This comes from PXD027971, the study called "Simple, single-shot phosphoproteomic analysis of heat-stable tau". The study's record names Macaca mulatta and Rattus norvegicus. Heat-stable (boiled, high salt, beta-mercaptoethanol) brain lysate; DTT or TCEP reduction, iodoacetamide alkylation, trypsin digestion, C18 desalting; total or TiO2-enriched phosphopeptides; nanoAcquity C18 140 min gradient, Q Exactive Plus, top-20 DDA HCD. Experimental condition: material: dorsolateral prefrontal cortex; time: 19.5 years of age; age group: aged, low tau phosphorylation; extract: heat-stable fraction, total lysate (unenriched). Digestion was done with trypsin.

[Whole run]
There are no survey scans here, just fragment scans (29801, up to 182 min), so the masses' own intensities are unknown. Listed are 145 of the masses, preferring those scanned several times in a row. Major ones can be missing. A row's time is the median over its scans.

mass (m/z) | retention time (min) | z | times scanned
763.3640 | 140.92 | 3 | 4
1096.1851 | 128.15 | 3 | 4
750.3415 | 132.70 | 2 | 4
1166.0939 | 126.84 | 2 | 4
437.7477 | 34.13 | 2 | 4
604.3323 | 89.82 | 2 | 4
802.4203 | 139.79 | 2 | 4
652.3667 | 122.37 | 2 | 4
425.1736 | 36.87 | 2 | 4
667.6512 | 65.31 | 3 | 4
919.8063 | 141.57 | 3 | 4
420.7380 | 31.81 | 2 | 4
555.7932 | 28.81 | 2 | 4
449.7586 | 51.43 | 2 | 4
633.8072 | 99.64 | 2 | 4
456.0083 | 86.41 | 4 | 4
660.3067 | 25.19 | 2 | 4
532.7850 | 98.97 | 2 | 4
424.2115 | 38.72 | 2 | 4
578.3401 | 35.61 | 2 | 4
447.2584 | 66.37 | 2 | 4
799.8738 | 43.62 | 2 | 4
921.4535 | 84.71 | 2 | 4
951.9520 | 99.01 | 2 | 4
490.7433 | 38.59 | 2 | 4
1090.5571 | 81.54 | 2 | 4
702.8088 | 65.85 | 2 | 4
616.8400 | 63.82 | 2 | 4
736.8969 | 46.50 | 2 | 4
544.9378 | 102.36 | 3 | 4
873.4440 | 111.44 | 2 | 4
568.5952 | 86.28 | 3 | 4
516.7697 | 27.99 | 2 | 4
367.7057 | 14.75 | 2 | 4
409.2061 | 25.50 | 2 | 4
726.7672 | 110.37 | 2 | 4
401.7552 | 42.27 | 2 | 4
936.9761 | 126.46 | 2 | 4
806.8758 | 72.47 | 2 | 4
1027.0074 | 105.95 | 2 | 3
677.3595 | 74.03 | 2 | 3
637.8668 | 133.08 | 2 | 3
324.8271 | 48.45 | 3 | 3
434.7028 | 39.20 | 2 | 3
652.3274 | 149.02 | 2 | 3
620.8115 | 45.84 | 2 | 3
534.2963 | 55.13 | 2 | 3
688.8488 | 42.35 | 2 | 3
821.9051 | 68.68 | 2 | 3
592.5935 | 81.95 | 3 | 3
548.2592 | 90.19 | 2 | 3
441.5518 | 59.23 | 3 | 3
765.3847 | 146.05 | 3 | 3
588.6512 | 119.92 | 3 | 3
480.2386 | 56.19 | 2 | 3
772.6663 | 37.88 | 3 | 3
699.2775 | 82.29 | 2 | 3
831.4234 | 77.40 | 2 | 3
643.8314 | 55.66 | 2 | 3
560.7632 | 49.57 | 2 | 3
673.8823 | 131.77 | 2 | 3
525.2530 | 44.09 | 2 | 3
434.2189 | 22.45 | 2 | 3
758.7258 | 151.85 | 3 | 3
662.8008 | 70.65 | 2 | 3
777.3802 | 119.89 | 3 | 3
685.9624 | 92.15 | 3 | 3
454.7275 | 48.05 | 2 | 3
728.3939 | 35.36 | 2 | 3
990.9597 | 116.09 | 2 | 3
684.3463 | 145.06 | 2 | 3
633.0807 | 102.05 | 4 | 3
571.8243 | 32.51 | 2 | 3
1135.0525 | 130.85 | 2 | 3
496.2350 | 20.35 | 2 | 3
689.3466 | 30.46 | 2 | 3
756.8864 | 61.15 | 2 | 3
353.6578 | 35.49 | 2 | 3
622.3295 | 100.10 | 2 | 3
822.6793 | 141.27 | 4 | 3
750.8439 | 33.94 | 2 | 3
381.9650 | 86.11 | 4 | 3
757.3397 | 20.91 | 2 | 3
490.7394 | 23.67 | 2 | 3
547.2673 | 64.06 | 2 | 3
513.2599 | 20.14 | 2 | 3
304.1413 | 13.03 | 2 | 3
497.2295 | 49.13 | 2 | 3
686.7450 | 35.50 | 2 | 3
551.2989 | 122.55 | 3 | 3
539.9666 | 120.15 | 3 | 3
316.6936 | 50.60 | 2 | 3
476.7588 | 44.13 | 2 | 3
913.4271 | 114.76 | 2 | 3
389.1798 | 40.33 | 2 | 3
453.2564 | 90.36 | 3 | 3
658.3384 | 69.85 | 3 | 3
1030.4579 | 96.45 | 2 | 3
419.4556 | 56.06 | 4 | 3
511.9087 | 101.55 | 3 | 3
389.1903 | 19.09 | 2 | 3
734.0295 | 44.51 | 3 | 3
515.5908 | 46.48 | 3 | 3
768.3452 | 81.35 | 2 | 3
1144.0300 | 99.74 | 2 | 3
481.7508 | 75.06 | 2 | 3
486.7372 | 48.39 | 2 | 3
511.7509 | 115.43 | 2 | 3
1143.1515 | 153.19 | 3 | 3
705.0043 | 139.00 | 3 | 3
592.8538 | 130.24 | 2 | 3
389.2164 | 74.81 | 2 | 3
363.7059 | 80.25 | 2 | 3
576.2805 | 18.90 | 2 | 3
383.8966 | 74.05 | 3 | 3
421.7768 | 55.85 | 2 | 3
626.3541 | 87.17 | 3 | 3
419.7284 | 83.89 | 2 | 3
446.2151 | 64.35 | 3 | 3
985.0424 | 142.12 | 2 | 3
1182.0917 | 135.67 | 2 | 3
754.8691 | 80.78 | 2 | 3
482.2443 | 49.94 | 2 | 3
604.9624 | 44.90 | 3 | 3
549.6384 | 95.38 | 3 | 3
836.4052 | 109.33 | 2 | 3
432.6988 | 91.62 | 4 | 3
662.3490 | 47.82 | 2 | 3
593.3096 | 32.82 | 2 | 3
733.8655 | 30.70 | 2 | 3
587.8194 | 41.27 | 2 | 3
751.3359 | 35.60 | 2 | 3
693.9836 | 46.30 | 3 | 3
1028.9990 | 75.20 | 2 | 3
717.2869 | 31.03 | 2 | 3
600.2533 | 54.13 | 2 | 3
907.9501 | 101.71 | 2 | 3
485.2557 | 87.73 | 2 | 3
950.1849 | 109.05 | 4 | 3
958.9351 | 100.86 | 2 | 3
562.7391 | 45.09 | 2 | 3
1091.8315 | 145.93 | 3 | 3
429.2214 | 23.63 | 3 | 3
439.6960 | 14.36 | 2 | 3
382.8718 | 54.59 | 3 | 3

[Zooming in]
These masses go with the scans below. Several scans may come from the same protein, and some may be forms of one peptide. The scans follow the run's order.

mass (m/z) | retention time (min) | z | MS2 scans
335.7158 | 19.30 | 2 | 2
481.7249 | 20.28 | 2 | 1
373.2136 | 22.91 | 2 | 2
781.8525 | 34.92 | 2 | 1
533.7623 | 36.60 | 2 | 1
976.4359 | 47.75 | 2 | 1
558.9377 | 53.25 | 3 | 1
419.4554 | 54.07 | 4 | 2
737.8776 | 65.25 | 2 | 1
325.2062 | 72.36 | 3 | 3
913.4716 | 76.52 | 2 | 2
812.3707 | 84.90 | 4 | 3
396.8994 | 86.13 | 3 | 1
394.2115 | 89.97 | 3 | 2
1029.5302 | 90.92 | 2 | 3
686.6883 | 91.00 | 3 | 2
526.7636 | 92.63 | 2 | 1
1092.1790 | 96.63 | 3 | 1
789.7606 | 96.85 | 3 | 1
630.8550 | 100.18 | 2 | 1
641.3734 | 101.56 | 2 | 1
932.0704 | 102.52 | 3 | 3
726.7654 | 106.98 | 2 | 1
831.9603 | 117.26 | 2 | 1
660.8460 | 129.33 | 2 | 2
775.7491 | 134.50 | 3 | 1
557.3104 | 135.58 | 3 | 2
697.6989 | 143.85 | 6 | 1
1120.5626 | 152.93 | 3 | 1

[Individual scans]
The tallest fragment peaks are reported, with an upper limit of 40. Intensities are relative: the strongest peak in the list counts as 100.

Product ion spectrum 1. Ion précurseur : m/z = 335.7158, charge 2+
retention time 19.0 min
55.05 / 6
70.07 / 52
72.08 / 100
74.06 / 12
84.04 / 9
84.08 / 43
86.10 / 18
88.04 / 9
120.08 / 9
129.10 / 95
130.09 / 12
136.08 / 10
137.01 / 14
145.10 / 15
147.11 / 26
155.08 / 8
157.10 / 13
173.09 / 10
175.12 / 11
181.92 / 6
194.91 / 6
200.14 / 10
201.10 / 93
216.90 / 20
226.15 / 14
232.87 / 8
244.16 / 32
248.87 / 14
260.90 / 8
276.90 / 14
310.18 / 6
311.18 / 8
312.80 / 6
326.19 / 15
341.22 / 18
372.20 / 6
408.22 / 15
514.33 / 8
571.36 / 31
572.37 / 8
Annotated peaks: 147.11 -> y(1) +K; 244.16 -> y(2) +P; 514.33 -> y(5) +AAK; 571.36 -> y(6) +G; 157.10 -> b(2) +VG; 130.09 -> y(1)-NH3; 226.15 -> y(2)-H2O; 129.10 -> a(2); 200.14 -> a(3); 70.07 -> imm P; 72.08 -> imm V; 84.08 -> imm K-NH3
Match: VGAAKPK
How sure: 95%
Runners-up: nothing close
Protein: a variant or close relative of Histone H1b (EGK_14550, A0A8J8XDH1)

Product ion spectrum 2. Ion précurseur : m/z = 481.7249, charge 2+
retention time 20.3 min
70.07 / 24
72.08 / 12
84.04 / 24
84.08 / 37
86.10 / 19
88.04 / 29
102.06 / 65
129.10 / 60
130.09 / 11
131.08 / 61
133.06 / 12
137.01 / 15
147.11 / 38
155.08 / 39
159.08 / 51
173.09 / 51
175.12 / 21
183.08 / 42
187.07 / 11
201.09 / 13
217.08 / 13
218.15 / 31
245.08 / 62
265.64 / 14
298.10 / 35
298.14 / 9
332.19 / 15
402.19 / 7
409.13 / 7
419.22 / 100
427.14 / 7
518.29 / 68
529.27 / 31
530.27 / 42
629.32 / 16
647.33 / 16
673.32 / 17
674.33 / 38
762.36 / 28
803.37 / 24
Annotated peaks: 147.11 -> y(1) +K; 218.15 -> y(2) +A; 332.19 -> y(3) +N; 419.22 -> y(4) +S; 518.29 -> y(5) +V; 647.33 -> y(6) +E; 762.36 -> y(7) +D; 201.09 -> b(2) +EA; 129.10 -> y(1)-H2O; 130.09 -> y(1)-NH3; 402.19 -> y(4)-NH3; 629.32 -> y(6)-H2O; 183.08 -> b(2)-H2O; 298.10 -> b(3)-H2O; 427.14 -> b(4)-H2O; 102.06 -> a(1); 173.09 -> a(2); 159.08 -> internal-AD-CO; 187.07 -> internal-AD; 217.08 -> internal-DE-CO; 245.08 -> internal-DE; 72.08 -> imm V; 84.04 -> imm E-H2O; 84.08 -> imm K-NH3; 88.04 -> imm D
Match: EADEVSNAK
How sure: 99%
Runners-up: nothing close
Protein: BAT2 N-terminal domain-containing protein (EGK_01965, G7MFB9)

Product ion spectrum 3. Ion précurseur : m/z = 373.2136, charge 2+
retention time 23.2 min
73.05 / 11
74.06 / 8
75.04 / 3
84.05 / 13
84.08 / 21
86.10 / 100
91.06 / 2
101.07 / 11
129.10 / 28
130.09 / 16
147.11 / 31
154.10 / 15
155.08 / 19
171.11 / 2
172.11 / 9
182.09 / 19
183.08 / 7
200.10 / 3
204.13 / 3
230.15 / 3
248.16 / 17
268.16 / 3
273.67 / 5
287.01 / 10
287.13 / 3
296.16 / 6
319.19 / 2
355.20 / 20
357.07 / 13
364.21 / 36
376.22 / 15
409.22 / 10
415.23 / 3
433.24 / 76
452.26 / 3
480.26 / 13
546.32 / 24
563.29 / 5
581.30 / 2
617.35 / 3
Annotated peaks: 147.11 -> y(1) +K; 248.16 -> y(2) +T; 319.19 -> y(3) +A; 376.22 -> y(4) +G; 433.24 -> y(5) +G; 546.32 -> y(6) +L; 273.67 -> y(6)++; 617.35 -> y(7) +A; 200.10 -> b(2) +QA; 129.10 -> y(1)-H2O; 130.09 -> y(1)-NH3; 230.15 -> y(2)-H2O; 415.23 -> y(5)-H2O; 182.09 -> b(2)-H2O; 183.08 -> b(2)-NH3; 296.16 -> b(3)-NH3; 409.22 -> b(5)-H2O; 480.26 -> b(6)-H2O; 581.30 -> b(7)-H2O; 101.07 -> a(1); 172.11 -> a(2); 364.21 -> p-H2O++; 171.11 -> internal-LG; 287.13 -> internal-GGAT; 74.06 -> imm T; 84.05 -> imm Q-NH3; 84.08 -> imm K-NH3; 86.10 -> imm L/I
Match: QALGGATK
How sure: 99%
Runners-up: nothing close
Protein: Complexin-2 (Cplx2, P84087, Rattus norvegicus) (or a close relative)

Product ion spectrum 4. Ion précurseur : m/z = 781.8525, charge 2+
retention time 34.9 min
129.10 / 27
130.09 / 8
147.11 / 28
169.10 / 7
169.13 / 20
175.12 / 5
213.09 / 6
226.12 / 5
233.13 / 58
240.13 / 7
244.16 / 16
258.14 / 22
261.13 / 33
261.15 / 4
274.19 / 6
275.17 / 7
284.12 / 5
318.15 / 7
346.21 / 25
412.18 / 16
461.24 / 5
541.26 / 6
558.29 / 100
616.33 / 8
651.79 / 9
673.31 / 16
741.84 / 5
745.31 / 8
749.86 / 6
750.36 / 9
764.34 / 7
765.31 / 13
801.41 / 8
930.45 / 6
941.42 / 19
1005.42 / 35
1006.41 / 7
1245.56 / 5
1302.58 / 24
Annotated peaks: 147.11 -> y(1) +K; 275.17 -> y(2) +Q; 346.21 -> y(3) +A; 461.24 -> y(4) +D; 558.29 -> y(5) +P; 673.31 -> y(6) +D; 801.41 -> y(7) +K; 930.45 -> y(8) +E; 1245.56 -> y(11) +GEE; 1302.58 -> y(12) +G; 651.79 -> y(12)++; 261.13 -> b(2) +M(+15.99)L; 318.15 -> b(3) +G; 1005.42 -> b(9); 129.10 -> y(1)-H2O; 130.09 -> y(1)-NH3; 258.14 -> y(2)-NH3; 541.26 -> y(5)-NH3; 941.42 -> b(9)-CH4SO; 233.13 -> a(2); 213.09 -> internal-DP; 284.12 -> internal-PDA; 412.18 -> internal-PDAQ
Match: M(+15.99)LGGEEEKDPDAQK
How sure: 99%
Runners-up: nothing close
Protein: Complexin-2 (Cplx2, P84087, Rattus norvegicus)

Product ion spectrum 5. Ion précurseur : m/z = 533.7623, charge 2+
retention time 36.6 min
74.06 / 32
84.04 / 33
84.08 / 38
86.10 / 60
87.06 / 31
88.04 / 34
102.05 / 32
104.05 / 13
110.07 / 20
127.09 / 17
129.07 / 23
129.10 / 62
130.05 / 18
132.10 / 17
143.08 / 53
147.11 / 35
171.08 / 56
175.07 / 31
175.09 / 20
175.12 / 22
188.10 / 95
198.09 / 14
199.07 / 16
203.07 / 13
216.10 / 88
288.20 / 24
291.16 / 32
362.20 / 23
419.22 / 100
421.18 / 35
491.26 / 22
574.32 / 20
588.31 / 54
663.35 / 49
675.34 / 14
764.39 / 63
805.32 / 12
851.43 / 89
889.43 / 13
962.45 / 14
Annotated peaks: 147.11 -> y(1) +K; 291.16 -> y(3) +GS; 362.20 -> y(4) +A; 419.22 -> y(5) +G; 663.35 -> y(7) +MI; 764.39 -> y(8) +T; 851.43 -> y(9) +S; 216.10 -> b(2) +NT; 129.10 -> y(1)-H2O; 198.09 -> b(2)-H2O; 199.07 -> b(2)-NH3; 87.06 -> a(1); 188.10 -> a(2); 129.07 -> internal-GA; 74.06 -> imm T; 84.08 -> imm K-NH3; 86.10 -> imm L/I; 104.05 -> imm M
Match: NTSTMIGAGSK
How sure: 99%
Runners-up: nothing close
Protein: non-specific serine/threonine protein kinase (PAK1, F6XUP1)

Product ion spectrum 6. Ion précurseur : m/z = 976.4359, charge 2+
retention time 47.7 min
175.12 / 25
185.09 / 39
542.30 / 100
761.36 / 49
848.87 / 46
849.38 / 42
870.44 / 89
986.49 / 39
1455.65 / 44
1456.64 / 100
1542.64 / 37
Annotated peaks: 175.12 -> y(1) +R; 542.30 -> y(6); 870.44 -> y(10); 1455.65 -> y(15); 1542.64 -> y(16) +S; 848.87 -> y(18)++ +PG; 185.09 -> b(2) +SP
Match: SPAPGSPDEEDGAEAPAAGAR
How sure: 90%
Runners-up: nothing close
Protein: Synemin (SYNM, F7C3M5)

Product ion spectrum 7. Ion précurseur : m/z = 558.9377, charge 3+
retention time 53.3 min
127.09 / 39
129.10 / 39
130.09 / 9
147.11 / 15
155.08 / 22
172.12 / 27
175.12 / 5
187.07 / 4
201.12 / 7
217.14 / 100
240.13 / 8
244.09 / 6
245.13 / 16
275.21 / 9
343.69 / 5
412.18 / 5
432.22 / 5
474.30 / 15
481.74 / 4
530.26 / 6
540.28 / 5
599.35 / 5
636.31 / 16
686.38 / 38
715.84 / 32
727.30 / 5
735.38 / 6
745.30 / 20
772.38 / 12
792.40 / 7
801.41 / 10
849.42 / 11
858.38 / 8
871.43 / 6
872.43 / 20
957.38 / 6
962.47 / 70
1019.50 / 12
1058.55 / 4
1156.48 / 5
Annotated peaks: 147.11 -> y(1) +K; 275.21 -> y(2) +K; 474.30 -> y(4) +AQ; 686.38 -> y(6) +PD; 343.69 -> y(6)++; 801.41 -> y(7) +D; 1058.55 -> y(9) +EK; 715.84 -> y(13)++; 772.38 -> y(14)++ +L; 245.13 -> b(2) +ML; 129.10 -> y(1)-H2O; 130.09 -> y(1)-NH3; 217.14 -> a(2); 187.07 -> internal-GE; 244.09 -> internal-GGE; 412.18 -> internal-PDAQ; 540.28 -> internal-PDAQK
Match: MLGGEEEKDPDAQKK
How sure: 99%
Runners-up: nothing close
Protein: Complexin-2 (Cplx2, P84087, Rattus norvegicus)

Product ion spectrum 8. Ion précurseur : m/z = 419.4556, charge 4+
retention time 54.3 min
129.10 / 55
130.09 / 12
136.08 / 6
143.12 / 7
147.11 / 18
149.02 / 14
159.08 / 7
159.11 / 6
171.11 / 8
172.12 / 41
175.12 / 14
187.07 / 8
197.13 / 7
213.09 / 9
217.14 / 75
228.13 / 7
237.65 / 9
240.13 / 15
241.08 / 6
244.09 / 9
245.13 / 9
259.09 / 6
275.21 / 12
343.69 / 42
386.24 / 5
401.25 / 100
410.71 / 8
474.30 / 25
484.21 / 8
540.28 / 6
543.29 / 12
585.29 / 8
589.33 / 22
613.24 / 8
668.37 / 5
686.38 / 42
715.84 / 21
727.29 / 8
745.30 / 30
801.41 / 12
Same neutral mass as scan 7, at another charge. Recurring here: that scan's b(2), y(1), y(2), y(4), y(6), y(6)++, y(7) and y(13)++.
Annotated peaks: 147.11 -> y(1) +K; 275.21 -> y(2) +K; 474.30 -> y(4) +AQ; 237.65 -> y(4)++; 589.33 -> y(5) +D; 686.38 -> y(6) +P; 343.69 -> y(6)++; 801.41 -> y(7) +D; 715.84 -> y(13)++; 245.13 -> b(2) +ML; 129.10 -> y(1)-H2O; 130.09 -> y(1)-NH3; 386.24 -> y(3)-NH3; 668.37 -> y(6)-H2O; 585.29 -> y(10)-H2O++; 217.14 -> a(2); 143.12 -> internal-LG-CO; 159.08 -> internal-GE-CO; 171.11 -> internal-LG; 187.07 -> internal-GE; 213.09 -> internal-DP; 228.13 -> internal-LGG; 241.08 -> internal-EE-H2O; 244.09 -> internal-GGE; 259.09 -> internal-EE; 540.28 -> internal-PDAQK
Match: MLGGEEEKDPDAQKK
How sure: 99%
Runners-up: nothing close
Protein: Complexin-2 (Cplx2, P84087, Rattus norvegicus)

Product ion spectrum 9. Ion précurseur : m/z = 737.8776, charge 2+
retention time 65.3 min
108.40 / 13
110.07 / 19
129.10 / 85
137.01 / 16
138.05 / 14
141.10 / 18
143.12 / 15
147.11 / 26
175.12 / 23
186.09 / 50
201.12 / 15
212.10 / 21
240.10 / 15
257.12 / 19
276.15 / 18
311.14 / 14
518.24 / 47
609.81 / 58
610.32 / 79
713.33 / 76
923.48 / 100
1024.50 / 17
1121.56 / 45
Annotated peaks: 147.11 -> y(1) +K; 713.33 -> y(6); 923.48 -> y(8) +PL; 1024.50 -> y(9) +T; 1121.56 -> y(10) +P; 609.81 -> y(11)++ +P; 186.09 -> b(2) +AN; 257.12 -> b(3) +A; 129.10 -> y(1)-H2O; 240.10 -> b(3)-NH3; 110.07 -> imm H; 610.32 -> y(11)++ isotope
Match: ANAPPTPLPMHSNK
How sure: 99%
Runners-up: nothing close
Protein: WAS/WASL-interacting protein family member 2 (WIPF2, G7NI88)

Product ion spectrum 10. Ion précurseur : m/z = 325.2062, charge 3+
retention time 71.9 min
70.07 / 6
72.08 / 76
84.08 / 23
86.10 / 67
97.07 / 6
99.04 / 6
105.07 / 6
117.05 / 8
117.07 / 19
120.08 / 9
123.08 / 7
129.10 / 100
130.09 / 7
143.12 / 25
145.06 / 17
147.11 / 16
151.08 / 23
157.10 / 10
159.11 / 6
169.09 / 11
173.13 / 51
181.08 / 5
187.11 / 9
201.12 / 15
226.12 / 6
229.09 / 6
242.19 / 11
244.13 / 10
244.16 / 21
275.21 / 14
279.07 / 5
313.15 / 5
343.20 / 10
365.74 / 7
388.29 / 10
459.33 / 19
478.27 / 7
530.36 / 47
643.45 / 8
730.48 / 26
Annotated peaks: 147.11 -> y(1) +K; 275.21 -> y(2) +K; 388.29 -> y(3) +L; 459.33 -> y(4) +A; 530.36 -> y(5) +A; 643.45 -> y(6) +L; 730.48 -> y(7) +S; 365.74 -> y(7)++; 244.16 -> y(7)+++; 145.06 -> b(2) +SG; 244.13 -> b(3) +V; 129.10 -> y(1)-H2O; 130.09 -> y(1)-NH3; 226.12 -> b(3)-H2O; 313.15 -> b(4)-H2O; 117.07 -> a(2); 157.10 -> internal-GV; 159.11 -> internal-VS-CO; 173.13 -> internal-SL-CO; 187.11 -> internal-VS; 201.12 -> internal-SL; 242.19 -> internal-LK; 343.20 -> internal-SLAA; 72.08 -> imm V; 84.08 -> imm K-NH3; 86.10 -> imm L/I
Match: SGVSLAALKK
How sure: 99%
Runners-up: nothing close
Protein: Histone H1b (EGK_14550, A0A8J8XDH1) (or a close relative)

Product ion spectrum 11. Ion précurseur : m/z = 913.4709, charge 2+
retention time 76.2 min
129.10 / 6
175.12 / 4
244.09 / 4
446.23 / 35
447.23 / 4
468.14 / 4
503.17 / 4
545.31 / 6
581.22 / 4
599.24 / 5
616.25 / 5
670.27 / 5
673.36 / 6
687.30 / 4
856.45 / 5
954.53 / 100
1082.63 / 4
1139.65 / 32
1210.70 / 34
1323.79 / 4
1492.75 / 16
Annotated peaks: 175.12 -> y(1) +R; 446.23 -> y(4) +PSS; 545.31 -> y(5) +V; 673.36 -> y(6) +Q; 954.53 -> y(9) +PAL; 1082.63 -> y(10) +K; 1139.65 -> y(11) +G; 1210.70 -> y(12) +A; 1323.79 -> y(13) +L; 503.17 -> b(5); 616.25 -> b(6) +L; 687.30 -> b(7) +A; 599.24 -> b(6)-NH3; 670.27 -> b(7)-NH3; 244.09 -> internal-EN
Match: DGSENLAGKPALQVPSSR
How sure: 99%
Runners-up: nothing close
Protein: WAS/WASL-interacting protein family member 2 (WIPF2, G7NI88)

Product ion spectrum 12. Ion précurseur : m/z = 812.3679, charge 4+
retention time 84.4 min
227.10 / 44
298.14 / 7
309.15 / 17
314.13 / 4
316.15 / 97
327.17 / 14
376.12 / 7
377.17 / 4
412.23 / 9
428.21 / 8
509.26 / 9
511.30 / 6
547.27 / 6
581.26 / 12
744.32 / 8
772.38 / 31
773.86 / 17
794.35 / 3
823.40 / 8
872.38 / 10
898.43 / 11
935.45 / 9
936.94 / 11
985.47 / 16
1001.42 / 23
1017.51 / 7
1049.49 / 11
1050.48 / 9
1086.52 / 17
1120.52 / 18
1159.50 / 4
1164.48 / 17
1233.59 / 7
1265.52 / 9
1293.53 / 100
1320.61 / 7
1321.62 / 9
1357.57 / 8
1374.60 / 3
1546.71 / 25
Annotated peaks: 412.23 -> y(3) +HQK; 511.30 -> y(4) +V; 898.43 -> y(8); 985.47 -> y(9) +S; 1086.52 -> y(10) +T; 1233.59 -> y(11) +F; 1320.61 -> y(12) +S; 1546.71 -> y(14) +PE; 773.86 -> y(14)++; 936.94 -> y(17)++ +PTQ; 1374.60 -> b(13); 823.40 -> y(7)-H2O; 1357.57 -> b(13)-NH3; 309.15 -> internal-PTQ-H2O; 314.13 -> internal-PES; 327.17 -> internal-PTQ; 428.21 -> internal-TPTQ; 1321.62 -> y(12) isotope
Match: TNSDSALHQSTMTPTQPESFTSGSQDVHQK
How sure: 90%
Runners-up: nothing close
Protein: CREB-regulated transcription coactivator 1 isoform 1 (CRTC1, I2CTY8)

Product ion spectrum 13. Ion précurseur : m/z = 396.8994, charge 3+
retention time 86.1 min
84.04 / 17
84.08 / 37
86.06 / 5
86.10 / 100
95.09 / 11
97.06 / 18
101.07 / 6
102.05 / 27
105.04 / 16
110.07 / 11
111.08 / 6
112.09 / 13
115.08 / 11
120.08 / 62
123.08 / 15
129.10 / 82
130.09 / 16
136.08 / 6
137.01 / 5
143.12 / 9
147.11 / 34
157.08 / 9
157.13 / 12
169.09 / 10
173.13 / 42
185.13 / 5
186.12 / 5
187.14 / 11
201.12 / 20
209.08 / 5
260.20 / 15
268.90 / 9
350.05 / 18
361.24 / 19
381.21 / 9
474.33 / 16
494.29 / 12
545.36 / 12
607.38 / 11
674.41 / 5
Annotated peaks: 147.11 -> y(1) +K; 260.20 -> y(2) +I; 361.24 -> y(3) +T; 474.33 -> y(4) +L; 545.36 -> y(5) +A; 674.41 -> y(6) +E; 186.12 -> b(2) +GK; 129.10 -> y(1)-H2O; 130.09 -> y(1)-NH3; 84.04 -> imm E-H2O; 84.08 -> imm K-NH3; 86.10 -> imm L/I; 102.05 -> imm E
Match: GKTVEEALTIK
How sure: 99%
Runners-up: nothing close
Protein: Iron-sulfur cluster assembly enzyme ISCU (ISCU, A0A1D5RCM1)

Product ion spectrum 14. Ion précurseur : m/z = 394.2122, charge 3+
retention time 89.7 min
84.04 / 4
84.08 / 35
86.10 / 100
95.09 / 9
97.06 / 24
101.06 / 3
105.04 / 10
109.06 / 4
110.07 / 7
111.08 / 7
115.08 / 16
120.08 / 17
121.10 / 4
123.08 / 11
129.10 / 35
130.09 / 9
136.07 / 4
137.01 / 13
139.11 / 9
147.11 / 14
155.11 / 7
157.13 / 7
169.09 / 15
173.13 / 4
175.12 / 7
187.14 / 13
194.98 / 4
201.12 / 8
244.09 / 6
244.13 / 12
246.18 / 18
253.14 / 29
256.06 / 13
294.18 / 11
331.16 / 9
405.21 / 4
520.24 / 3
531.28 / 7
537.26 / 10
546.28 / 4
Annotated peaks: 147.11 -> y(1) +K; 294.18 -> y(2) +F; 537.26 -> y(4) +NE; 244.13 -> b(2) +KD; 331.16 -> b(3) +S; 531.28 -> b(5) +LS; 129.10 -> y(1)-H2O; 130.09 -> y(1)-NH3; 405.21 -> y(3)-H2O; 520.24 -> y(4)-NH3; 84.04 -> imm E-H2O; 84.08 -> imm K-NH3; 86.10 -> imm L/I; 120.08 -> imm F
Match: KDSLSINEFK
How sure: 99%
Runners-up: nothing close
Protein: Protein S100-A13 (S100A13, G7MDR8)

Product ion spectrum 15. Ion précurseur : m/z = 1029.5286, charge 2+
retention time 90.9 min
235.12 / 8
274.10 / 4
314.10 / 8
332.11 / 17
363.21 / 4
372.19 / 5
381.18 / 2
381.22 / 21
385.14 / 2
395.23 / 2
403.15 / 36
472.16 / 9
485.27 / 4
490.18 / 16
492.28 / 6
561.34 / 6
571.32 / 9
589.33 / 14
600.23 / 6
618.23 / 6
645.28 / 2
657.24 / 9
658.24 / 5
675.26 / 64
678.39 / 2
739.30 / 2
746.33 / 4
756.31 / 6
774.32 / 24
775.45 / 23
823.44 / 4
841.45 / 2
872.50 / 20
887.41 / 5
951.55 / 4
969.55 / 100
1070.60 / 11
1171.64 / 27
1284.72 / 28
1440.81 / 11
Annotated peaks: 381.22 -> y(3) +PHK; 678.39 -> y(6) +PSI; 775.45 -> y(7) +P; 872.50 -> y(8) +P; 969.55 -> y(9) +P; 1070.60 -> y(10) +T; 1171.64 -> y(11) +T; 1284.72 -> y(12) +I; 1440.81 -> y(14) +GV; 332.11 -> b(3) +(+42.01)-SSD; 403.15 -> b(4) +A; 490.18 -> b(5) +S; 618.23 -> b(6) +Q; 675.26 -> b(7) +G; 774.32 -> b(8) +V; 887.41 -> b(9) +I; 363.21 -> y(3)-H2O; 951.55 -> y(9)-H2O; 314.10 -> b(3)-H2O; 385.14 -> b(4)-H2O; 472.16 -> b(5)-H2O; 600.23 -> b(6)-H2O; 657.24 -> b(7)-H2O; 756.31 -> b(8)-H2O; 746.33 -> a(8); 235.12 -> internal-PH; 274.10 -> internal-SDA; 372.19 -> internal-SQGV; 395.23 -> internal-PPSI; 492.28 -> internal-PPPSI; 589.33 -> internal-PPPPSI
Match: (+42.01)-SSDASQGVITTPPPPSIPHK
How sure: 99%
Runners-up: nothing close
Protein: Class II aldolase/adducin N-terminal domain-containing protein (EGK_20056, A0A8J8XTH3)

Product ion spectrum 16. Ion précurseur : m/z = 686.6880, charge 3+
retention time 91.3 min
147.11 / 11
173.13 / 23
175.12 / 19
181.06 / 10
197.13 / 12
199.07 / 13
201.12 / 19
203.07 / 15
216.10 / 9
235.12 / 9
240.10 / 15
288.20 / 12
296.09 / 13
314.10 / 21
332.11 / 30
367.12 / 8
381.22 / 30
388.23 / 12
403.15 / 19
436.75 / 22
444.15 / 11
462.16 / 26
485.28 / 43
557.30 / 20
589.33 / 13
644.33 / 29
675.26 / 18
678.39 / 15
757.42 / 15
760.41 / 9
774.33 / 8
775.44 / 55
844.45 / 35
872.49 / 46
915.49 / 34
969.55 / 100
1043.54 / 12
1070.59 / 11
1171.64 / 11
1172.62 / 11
The same neutral mass as scan 15, at another charge and at about the same time. Shared peaks include scan 15's b(8), y(3), y(6), y(7), y(8), y(9), y(10) and y(11).
Annotated peaks: 147.11 -> y(1) +K; 381.22 -> y(3) +PH; 678.39 -> y(6) +PSI; 775.44 -> y(7) +P; 388.23 -> y(7)++; 872.49 -> y(8) +P; 436.75 -> y(8)++; 969.55 -> y(9) +P; 485.28 -> y(9)++; 1070.59 -> y(10) +T; 1171.64 -> y(11) +T; 332.11 -> b(3) +(+42.01)-SSD; 403.15 -> b(4) +A; 675.26 -> b(7) +SQG; 774.33 -> b(8) +V; 199.07 -> b(2)-H2O; 314.10 -> b(3)-H2O; 173.13 -> internal-SI-CO; 201.12 -> internal-SI; 203.07 -> internal-SD; 216.10 -> internal-SQ; 235.12 -> internal-PH; 589.33 -> internal-PPPPSI
Match: (+42.01)-SSDASQGVITTPPPPSIPHK
How sure: 99%
Runners-up: nothing close
Protein: Class II aldolase/adducin N-terminal domain-containing protein (EGK_20056, A0A8J8XTH3)

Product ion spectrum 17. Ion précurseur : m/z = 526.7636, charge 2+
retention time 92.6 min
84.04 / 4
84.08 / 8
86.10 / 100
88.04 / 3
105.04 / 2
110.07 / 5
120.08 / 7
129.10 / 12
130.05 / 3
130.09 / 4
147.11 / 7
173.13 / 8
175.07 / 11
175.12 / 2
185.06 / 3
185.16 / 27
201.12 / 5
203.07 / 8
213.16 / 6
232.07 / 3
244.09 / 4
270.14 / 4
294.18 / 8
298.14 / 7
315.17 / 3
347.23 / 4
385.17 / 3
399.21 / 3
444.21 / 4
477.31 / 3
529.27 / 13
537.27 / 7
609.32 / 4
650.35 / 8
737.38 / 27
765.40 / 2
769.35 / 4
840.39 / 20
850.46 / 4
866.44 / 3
Relative to scan 14, the neutral mass is about 128.10 Da lighter. The peaks in common include scan 14's y(1), y(2) and y(4).
Annotated peaks: 147.11 -> y(1) +K; 294.18 -> y(2) +F; 537.27 -> y(4) +NE; 650.35 -> y(5) +I; 737.38 -> y(6) +S; 850.46 -> y(7) +L; 203.07 -> b(2) +DS; 129.10 -> y(1)-H2O; 130.09 -> y(1)-NH3; 185.06 -> b(2)-H2O; 298.14 -> b(3)-H2O; 385.17 -> b(4)-H2O; 88.04 -> a(1); 175.07 -> a(2); 173.13 -> internal-SL-CO; 201.12 -> internal-SL; 244.09 -> internal-NE; 315.17 -> internal-SIN; 444.21 -> internal-SINE; 84.04 -> imm E-H2O; 84.08 -> imm K-NH3; 86.10 -> imm L/I; 120.08 -> imm F
Match: DSLSINEFK
How sure: 90%
Runners-up: nothing close
Protein: Protein S100-A13 (S100A13, G7MDR8)
Likely co-fragmented peptide: VIAC(+57.02)FDSLK, charge 2, m/z 526.78; its peaks: 213.16 -> b(2); 347.23 -> y(3); 609.32 -> y(5); 769.35 -> y(6); 840.39 -> y(7)

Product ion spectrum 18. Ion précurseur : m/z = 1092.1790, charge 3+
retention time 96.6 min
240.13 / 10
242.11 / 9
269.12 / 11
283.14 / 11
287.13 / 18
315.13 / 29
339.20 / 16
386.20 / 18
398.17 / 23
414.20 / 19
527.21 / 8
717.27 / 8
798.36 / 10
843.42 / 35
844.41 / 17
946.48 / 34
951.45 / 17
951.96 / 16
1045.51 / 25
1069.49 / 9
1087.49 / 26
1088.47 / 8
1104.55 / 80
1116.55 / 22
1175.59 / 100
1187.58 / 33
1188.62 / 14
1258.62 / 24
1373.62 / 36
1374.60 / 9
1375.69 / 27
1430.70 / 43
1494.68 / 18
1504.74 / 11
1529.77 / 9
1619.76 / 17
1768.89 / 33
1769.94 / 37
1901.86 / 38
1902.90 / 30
Annotated peaks: 946.48 -> y(8); 1104.55 -> y(10) +GT; 1175.59 -> y(11) +A; 1375.69 -> y(13) +SI; 1504.74 -> y(14) +E; 1619.76 -> y(15) +D; 951.45 -> y(18)++ +PGQ; 1494.68 -> y(28)++; 287.13 -> b(4); 1373.62 -> b(14); 269.12 -> b(4)-H2O; 242.11 -> internal-GSP; 283.14 -> internal-PGQ; 398.17 -> internal-PGQD; 527.21 -> internal-PGQDE
Match: AAGSPSSSDQDEKLPGQDESIAGTSEQNDILK
How sure: 90%
Runners-up: nothing close
Protein: BAT2 N-terminal domain-containing protein (EGK_01965, G7MFB9)
Likely co-fragmented peptide: QADVPAAVTAAAATTPAAEDAAAK, charge 2, m/z 1091.56; its peaks: 315.13 -> b(3); 414.20 -> b(4); 843.42 -> y(9); 1045.51 -> y(11); 1116.55 -> y(12); 1187.58 -> y(13); 1258.62 -> y(14); 1430.70 -> y(16); 1529.77 -> y(17); 1768.89 -> y(20)

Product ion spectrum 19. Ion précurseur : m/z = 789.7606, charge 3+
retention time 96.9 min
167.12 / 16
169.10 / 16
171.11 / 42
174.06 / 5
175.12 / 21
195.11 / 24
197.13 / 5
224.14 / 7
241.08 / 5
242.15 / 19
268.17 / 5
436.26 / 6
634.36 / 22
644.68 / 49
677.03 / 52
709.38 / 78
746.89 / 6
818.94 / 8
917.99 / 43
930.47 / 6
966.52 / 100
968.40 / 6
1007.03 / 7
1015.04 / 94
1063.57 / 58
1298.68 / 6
Annotated peaks: 175.12 -> y(1) +R; 634.36 -> y(6); 818.94 -> y(16)++; 917.99 -> y(18)++ +PT; 966.52 -> y(19)++ +P; 1015.04 -> y(20)++ +P; 1063.57 -> y(21)++ +P; 709.38 -> y(21)+++; 171.11 -> b(2) +GL; 242.15 -> b(3) +A; 436.26 -> b(5) +PP; 224.14 -> b(3)-H2O; 167.12 -> internal-PP-CO; 169.10 -> internal-AP; 195.11 -> internal-PP
Match: GLAPPPPTSASSSLLSNRPPPPAR
How sure: 90%
Runners-up: nothing close
Protein: WAS/WASL-interacting protein family member 2 (WIPF2, G7NI88)

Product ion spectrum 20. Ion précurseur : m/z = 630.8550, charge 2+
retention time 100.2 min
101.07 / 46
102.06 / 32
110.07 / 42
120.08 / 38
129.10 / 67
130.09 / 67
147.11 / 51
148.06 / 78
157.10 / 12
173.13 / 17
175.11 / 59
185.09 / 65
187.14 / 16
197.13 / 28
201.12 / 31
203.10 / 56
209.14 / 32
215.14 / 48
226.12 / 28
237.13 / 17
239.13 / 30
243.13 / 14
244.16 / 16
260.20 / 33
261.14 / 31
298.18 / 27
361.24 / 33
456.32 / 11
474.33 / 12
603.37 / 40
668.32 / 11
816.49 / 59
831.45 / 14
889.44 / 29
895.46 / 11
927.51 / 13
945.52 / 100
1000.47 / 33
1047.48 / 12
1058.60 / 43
Annotated peaks: 147.11 -> y(1) +K; 260.20 -> y(2) +I; 361.24 -> y(3) +T; 474.33 -> y(4) +I; 603.37 -> y(5) +E; 816.49 -> y(7) +NV; 945.52 -> y(8) +E; 1058.60 -> y(9) +I; 203.10 -> b(2) +TT; 129.10 -> y(1)-H2O; 130.09 -> y(1)-NH3; 456.32 -> y(4)-H2O; 927.51 -> y(8)-H2O; 185.09 -> b(2)-H2O; 298.18 -> b(3)-H2O; 175.11 -> a(2); 187.14 -> internal-TI-CO; 197.13 -> internal-TI-H2O; 215.14 -> internal-TI; 243.13 -> internal-IE; 102.06 -> imm E
Match: TTIENVEITIK
How sure: 99%
Runners-up: nothing close
Protein: Class II aldolase/adducin N-terminal domain-containing protein (EGK_20056, A0A8J8XTH3)

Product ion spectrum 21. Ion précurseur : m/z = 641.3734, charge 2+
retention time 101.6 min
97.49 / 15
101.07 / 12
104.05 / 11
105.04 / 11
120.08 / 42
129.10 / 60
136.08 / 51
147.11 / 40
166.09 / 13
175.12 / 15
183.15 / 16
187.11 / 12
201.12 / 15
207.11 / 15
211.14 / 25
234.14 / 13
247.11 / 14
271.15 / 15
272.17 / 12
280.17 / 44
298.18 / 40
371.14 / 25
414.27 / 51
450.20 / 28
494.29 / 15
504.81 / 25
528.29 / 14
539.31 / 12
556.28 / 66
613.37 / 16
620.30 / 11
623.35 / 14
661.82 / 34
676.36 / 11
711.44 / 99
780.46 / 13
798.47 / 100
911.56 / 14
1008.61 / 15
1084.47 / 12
Annotated peaks: 147.11 -> y(1) +K; 414.27 -> y(4) +PGI; 711.44 -> y(7) +PLS; 798.47 -> y(8) +S; 911.56 -> y(9) +L; 1008.61 -> y(10) +P; 504.81 -> y(10)++; 187.11 -> b(2) +VS; 129.10 -> y(1)-H2O; 780.46 -> y(8)-H2O; 280.17 -> internal-SPL-H2O; 298.18 -> internal-SPL
Match: VSSPLSPLSPGIK
How sure: 99%
Runners-up: nothing close
Protein: CTTNBP2 N-terminal like (CTTNBP2NL, A0A5F8AP15)

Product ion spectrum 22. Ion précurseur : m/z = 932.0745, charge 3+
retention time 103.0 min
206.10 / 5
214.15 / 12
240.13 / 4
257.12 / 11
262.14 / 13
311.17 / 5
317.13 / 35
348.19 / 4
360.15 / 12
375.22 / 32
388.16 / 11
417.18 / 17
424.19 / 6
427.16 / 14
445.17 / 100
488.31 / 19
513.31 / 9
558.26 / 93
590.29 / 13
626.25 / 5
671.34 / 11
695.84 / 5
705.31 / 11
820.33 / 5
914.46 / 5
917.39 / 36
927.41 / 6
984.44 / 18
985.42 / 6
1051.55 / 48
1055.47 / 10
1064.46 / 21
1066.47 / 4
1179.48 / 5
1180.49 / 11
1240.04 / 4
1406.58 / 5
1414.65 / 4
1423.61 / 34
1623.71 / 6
Annotated peaks: none
Match: unknown

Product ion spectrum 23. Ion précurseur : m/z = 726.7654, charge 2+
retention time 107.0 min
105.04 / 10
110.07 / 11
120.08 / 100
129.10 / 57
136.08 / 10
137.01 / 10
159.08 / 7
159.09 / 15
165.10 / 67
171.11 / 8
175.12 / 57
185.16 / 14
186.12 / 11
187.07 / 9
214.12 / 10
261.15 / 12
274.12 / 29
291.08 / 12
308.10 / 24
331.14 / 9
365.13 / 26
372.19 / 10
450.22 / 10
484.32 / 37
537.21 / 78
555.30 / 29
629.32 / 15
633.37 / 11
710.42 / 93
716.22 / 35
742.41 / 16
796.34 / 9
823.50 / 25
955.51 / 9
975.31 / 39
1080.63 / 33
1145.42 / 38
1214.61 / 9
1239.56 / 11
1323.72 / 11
Annotated peaks: none
Match: unknown

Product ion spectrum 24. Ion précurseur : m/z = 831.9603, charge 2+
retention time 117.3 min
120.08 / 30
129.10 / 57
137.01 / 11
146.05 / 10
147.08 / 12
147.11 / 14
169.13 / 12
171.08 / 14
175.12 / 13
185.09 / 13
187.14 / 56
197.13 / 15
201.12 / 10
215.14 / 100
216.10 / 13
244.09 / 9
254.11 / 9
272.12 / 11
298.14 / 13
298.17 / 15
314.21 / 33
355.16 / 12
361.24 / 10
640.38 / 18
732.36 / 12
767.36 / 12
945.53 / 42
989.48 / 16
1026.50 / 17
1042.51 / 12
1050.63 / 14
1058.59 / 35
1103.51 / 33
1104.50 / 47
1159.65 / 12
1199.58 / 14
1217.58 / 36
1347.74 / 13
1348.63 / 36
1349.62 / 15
Against scan 20, the neutral mass is about 402.21 Da heavier. Recurring here: scan 20's y(1), y(3), y(8) and y(9).
Annotated peaks: 147.11 -> y(1) +K; 361.24 -> y(3) +TI; 945.53 -> y(8); 1058.59 -> y(9) +I; 1159.65 -> y(10) +T; 1347.74 -> y(12) +ST; 215.14 -> b(2) +LT; 129.10 -> y(1)-H2O; 197.13 -> b(2)-H2O; 298.17 -> b(3)-H2O; 187.14 -> a(2)
Match: LTTSTTIENVEITIK
How sure: 99%
Runners-up: nothing close
Protein: Class II aldolase/adducin N-terminal domain-containing protein (EGK_20056, A0A8J8XTH3)

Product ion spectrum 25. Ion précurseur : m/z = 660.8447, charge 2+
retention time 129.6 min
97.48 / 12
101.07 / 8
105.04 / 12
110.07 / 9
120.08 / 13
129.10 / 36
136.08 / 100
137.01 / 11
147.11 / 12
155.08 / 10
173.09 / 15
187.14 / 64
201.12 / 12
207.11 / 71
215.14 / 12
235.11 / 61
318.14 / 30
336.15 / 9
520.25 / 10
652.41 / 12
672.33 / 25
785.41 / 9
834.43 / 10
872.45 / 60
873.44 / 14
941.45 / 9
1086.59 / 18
Annotated peaks: 147.11 -> y(1) +K; 672.33 -> y(5); 872.45 -> y(7) +SL; 1086.59 -> y(9) +TL; 235.11 -> b(2) +YA; 336.15 -> b(3) +T; 129.10 -> y(1)-H2O; 318.14 -> b(3)-H2O; 207.11 -> a(2); 155.08 -> internal-AT-H2O; 173.09 -> internal-AT; 187.14 -> internal-TL-CO; 201.12 -> internal-LS; 215.14 -> internal-TL; 120.08 -> imm F; 136.08 -> imm Y
Match: YATLSLFNTYK
How sure: 99%
Runners-up: nothing close
Protein: BAT2 N-terminal domain-containing protein (EGK_01965, G7MFB9)

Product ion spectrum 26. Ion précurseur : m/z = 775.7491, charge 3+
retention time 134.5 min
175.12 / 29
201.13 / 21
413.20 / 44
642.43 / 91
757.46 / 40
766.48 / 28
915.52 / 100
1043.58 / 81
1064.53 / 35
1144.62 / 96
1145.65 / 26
Annotated peaks: 175.12 -> y(1) +R; 642.43 -> y(6); 757.46 -> y(7) +D; 915.52 -> y(9) +GT; 1043.58 -> y(11) +GA; 1144.62 -> y(12) +T; 413.20 -> b(4); 1064.53 -> b(11)-H2O
Match: DPVTPTSPTVSVTGAGTDGLLALR
How sure: 90%
Runners-up: nothing close
Protein: SH3 and multiple ankyrin repeat domains protein 1 (SHANK1, F7HHF0)

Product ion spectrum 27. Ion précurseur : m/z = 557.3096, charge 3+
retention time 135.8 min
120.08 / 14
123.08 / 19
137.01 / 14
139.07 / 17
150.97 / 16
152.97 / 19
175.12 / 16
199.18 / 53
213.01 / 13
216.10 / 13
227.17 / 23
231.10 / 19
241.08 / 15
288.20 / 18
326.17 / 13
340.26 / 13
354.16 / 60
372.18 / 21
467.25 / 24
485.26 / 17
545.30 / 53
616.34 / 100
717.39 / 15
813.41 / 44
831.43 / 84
Annotated peaks: 175.12 -> y(1) +R; 288.20 -> y(2) +L; 545.30 -> y(4) +EQ; 616.34 -> y(5) +A; 717.39 -> y(6) +T; 831.43 -> y(7) +N; 372.18 -> b(3) +EEL; 485.26 -> b(4) +L; 813.41 -> y(7)-H2O; 241.08 -> b(2)-H2O; 354.16 -> b(3)-H2O; 467.25 -> b(4)-H2O; 231.10 -> a(2); 199.18 -> internal-LL-CO; 216.10 -> internal-NT; 227.17 -> internal-LL; 340.26 -> internal-LLL
Match: EELLLLQNTAEQLR
How sure: 99%
Runners-up: nothing close
Protein: Neuronal pentraxin receptor (NPTXR, H9FS44)

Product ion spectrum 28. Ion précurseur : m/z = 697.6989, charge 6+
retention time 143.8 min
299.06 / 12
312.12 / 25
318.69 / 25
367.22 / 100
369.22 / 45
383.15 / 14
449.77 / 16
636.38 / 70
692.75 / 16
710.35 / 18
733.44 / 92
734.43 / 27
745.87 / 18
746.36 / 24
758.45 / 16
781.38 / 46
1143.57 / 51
Annotated peaks: none
Match: none found

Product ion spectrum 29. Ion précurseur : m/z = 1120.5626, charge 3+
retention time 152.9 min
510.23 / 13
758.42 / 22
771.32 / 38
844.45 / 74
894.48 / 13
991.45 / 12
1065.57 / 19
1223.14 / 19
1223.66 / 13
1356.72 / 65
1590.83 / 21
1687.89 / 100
Annotated peaks: 1356.72 -> y(16); 1590.83 -> y(18) +PH; 1687.89 -> y(19) +P; 844.45 -> y(19)++; 1065.57 -> y(23)++; 1223.14 -> y(26)++ +PFA; 510.23 -> b(7)-H2O
Match: GSPTGGAGGSADPFAPVFVPPHPGISGGLGGALSGASR
How sure: 60%
Runners-up: nothing close
Protein: SH3 and multiple ankyrin repeat domains protein 1 (SHANK1, F7HHF0), if the peptide is right

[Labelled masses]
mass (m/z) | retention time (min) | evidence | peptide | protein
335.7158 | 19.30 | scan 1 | VGAAKPK | a variant or close relative of Histone H1b (A0A8J8XDH1)
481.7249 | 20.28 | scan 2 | EADEVSNAK | BAT2 N-terminal domain-containing protein (G7MFB9)
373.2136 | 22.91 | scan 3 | QALGGATK | Cplx2 (or a close relative)
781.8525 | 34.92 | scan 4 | M(+15.99)LGGEEEKDPDAQK | Cplx2
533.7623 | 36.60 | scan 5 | NTSTMIGAGSK | PAK1
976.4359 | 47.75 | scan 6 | SPAPGSPDEEDGAEAPAAGAR | SYNM
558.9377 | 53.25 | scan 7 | MLGGEEEKDPDAQKK | Cplx2
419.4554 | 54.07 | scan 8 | MLGGEEEKDPDAQKK | Cplx2
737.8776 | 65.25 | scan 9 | ANAPPTPLPMHSNK | WIPF2
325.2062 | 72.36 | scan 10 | SGVSLAALKK | Histone H1b (A0A8J8XDH1) (or a close relative)
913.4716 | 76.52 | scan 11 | DGSENLAGKPALQVPSSR | WIPF2
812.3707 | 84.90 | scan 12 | TNSDSALHQSTMTPTQPESFTSGSQDVHQK | CRTC1
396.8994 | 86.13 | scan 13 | GKTVEEALTIK | ISCU
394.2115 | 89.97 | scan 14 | KDSLSINEFK | S100A13
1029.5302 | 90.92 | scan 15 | (+42.01)-SSDASQGVITTPPPPSIPHK | Class II aldolase/adducin N-terminal domain-containing protein (A0A8J8XTH3)
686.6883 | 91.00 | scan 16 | (+42.01)-SSDASQGVITTPPPPSIPHK | Class II aldolase/adducin N-terminal domain-containing protein (A0A8J8XTH3)
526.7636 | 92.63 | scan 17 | DSLSINEFK | S100A13
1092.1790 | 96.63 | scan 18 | AAGSPSSSDQDEKLPGQDESIAGTSEQNDILK | BAT2 N-terminal domain-containing protein (G7MFB9)
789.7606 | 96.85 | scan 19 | GLAPPPPTSASSSLLSNRPPPPAR | WIPF2
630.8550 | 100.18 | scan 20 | TTIENVEITIK | Class II aldolase/adducin N-terminal domain-containing protein (A0A8J8XTH3)
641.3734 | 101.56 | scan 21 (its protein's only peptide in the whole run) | VSSPLSPLSPGIK | CTTNBP2NL (rests on one peptide)
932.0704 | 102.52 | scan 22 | unknown | -
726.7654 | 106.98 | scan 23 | unknown | -
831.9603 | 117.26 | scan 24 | LTTSTTIENVEITIK | Class II aldolase/adducin N-terminal domain-containing protein (A0A8J8XTH3)
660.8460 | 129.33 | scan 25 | YATLSLFNTYK | BAT2 N-terminal domain-containing protein (G7MFB9)
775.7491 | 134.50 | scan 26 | DPVTPTSPTVSVTGAGTDGLLALR | SHANK1
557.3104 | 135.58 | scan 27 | EELLLLQNTAEQLR | NPTXR
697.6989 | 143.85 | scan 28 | unknown | -
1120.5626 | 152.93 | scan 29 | GSPTGGAGGSADPFAPVFVPPHPGISGGLGGALSGASR (uncertain) | SHANK1, if the peptide is right

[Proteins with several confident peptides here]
- Scans 1 and 10: 2 peptides of Histone H1b (EGK_14550, A0A8J8XDH1) or of its close relatives.
- Scans 2, 18 and 25: 3 peptides of BAT2 N-terminal domain-containing protein (EGK_01965, G7MFB9). These scans cover residues 17-27, 186-217 and 368-376 of its 2895 residues.
- Scans 3, 4, 7 and 8: 3 peptides of Complexin-2 (Cplx2, P84087, Rattus norvegicus). These scans cover residues 7-14 and 19-33 of its 134 residues. 1 of the peptides could also come from a close relative.
- Scans 9, 11 and 19: 3 peptides of WAS/WASL-interacting protein family member 2 (WIPF2, G7NI88). These scans cover residues 102-119, 186-199 and 293-316 of its 440 residues.
- Scans 14 and 17: 2 peptides of Protein S100-A13 (S100A13, G7MDR8). These scans cover residues 30-39 of its 98 residues.
- Scans 15, 16, 20 and 24: 3 peptides of Class II aldolase/adducin N-terminal domain-containing protein (EGK_20056, A0A8J8XTH3). These scans cover residues 2-21 and 649-663 of its 706 residues.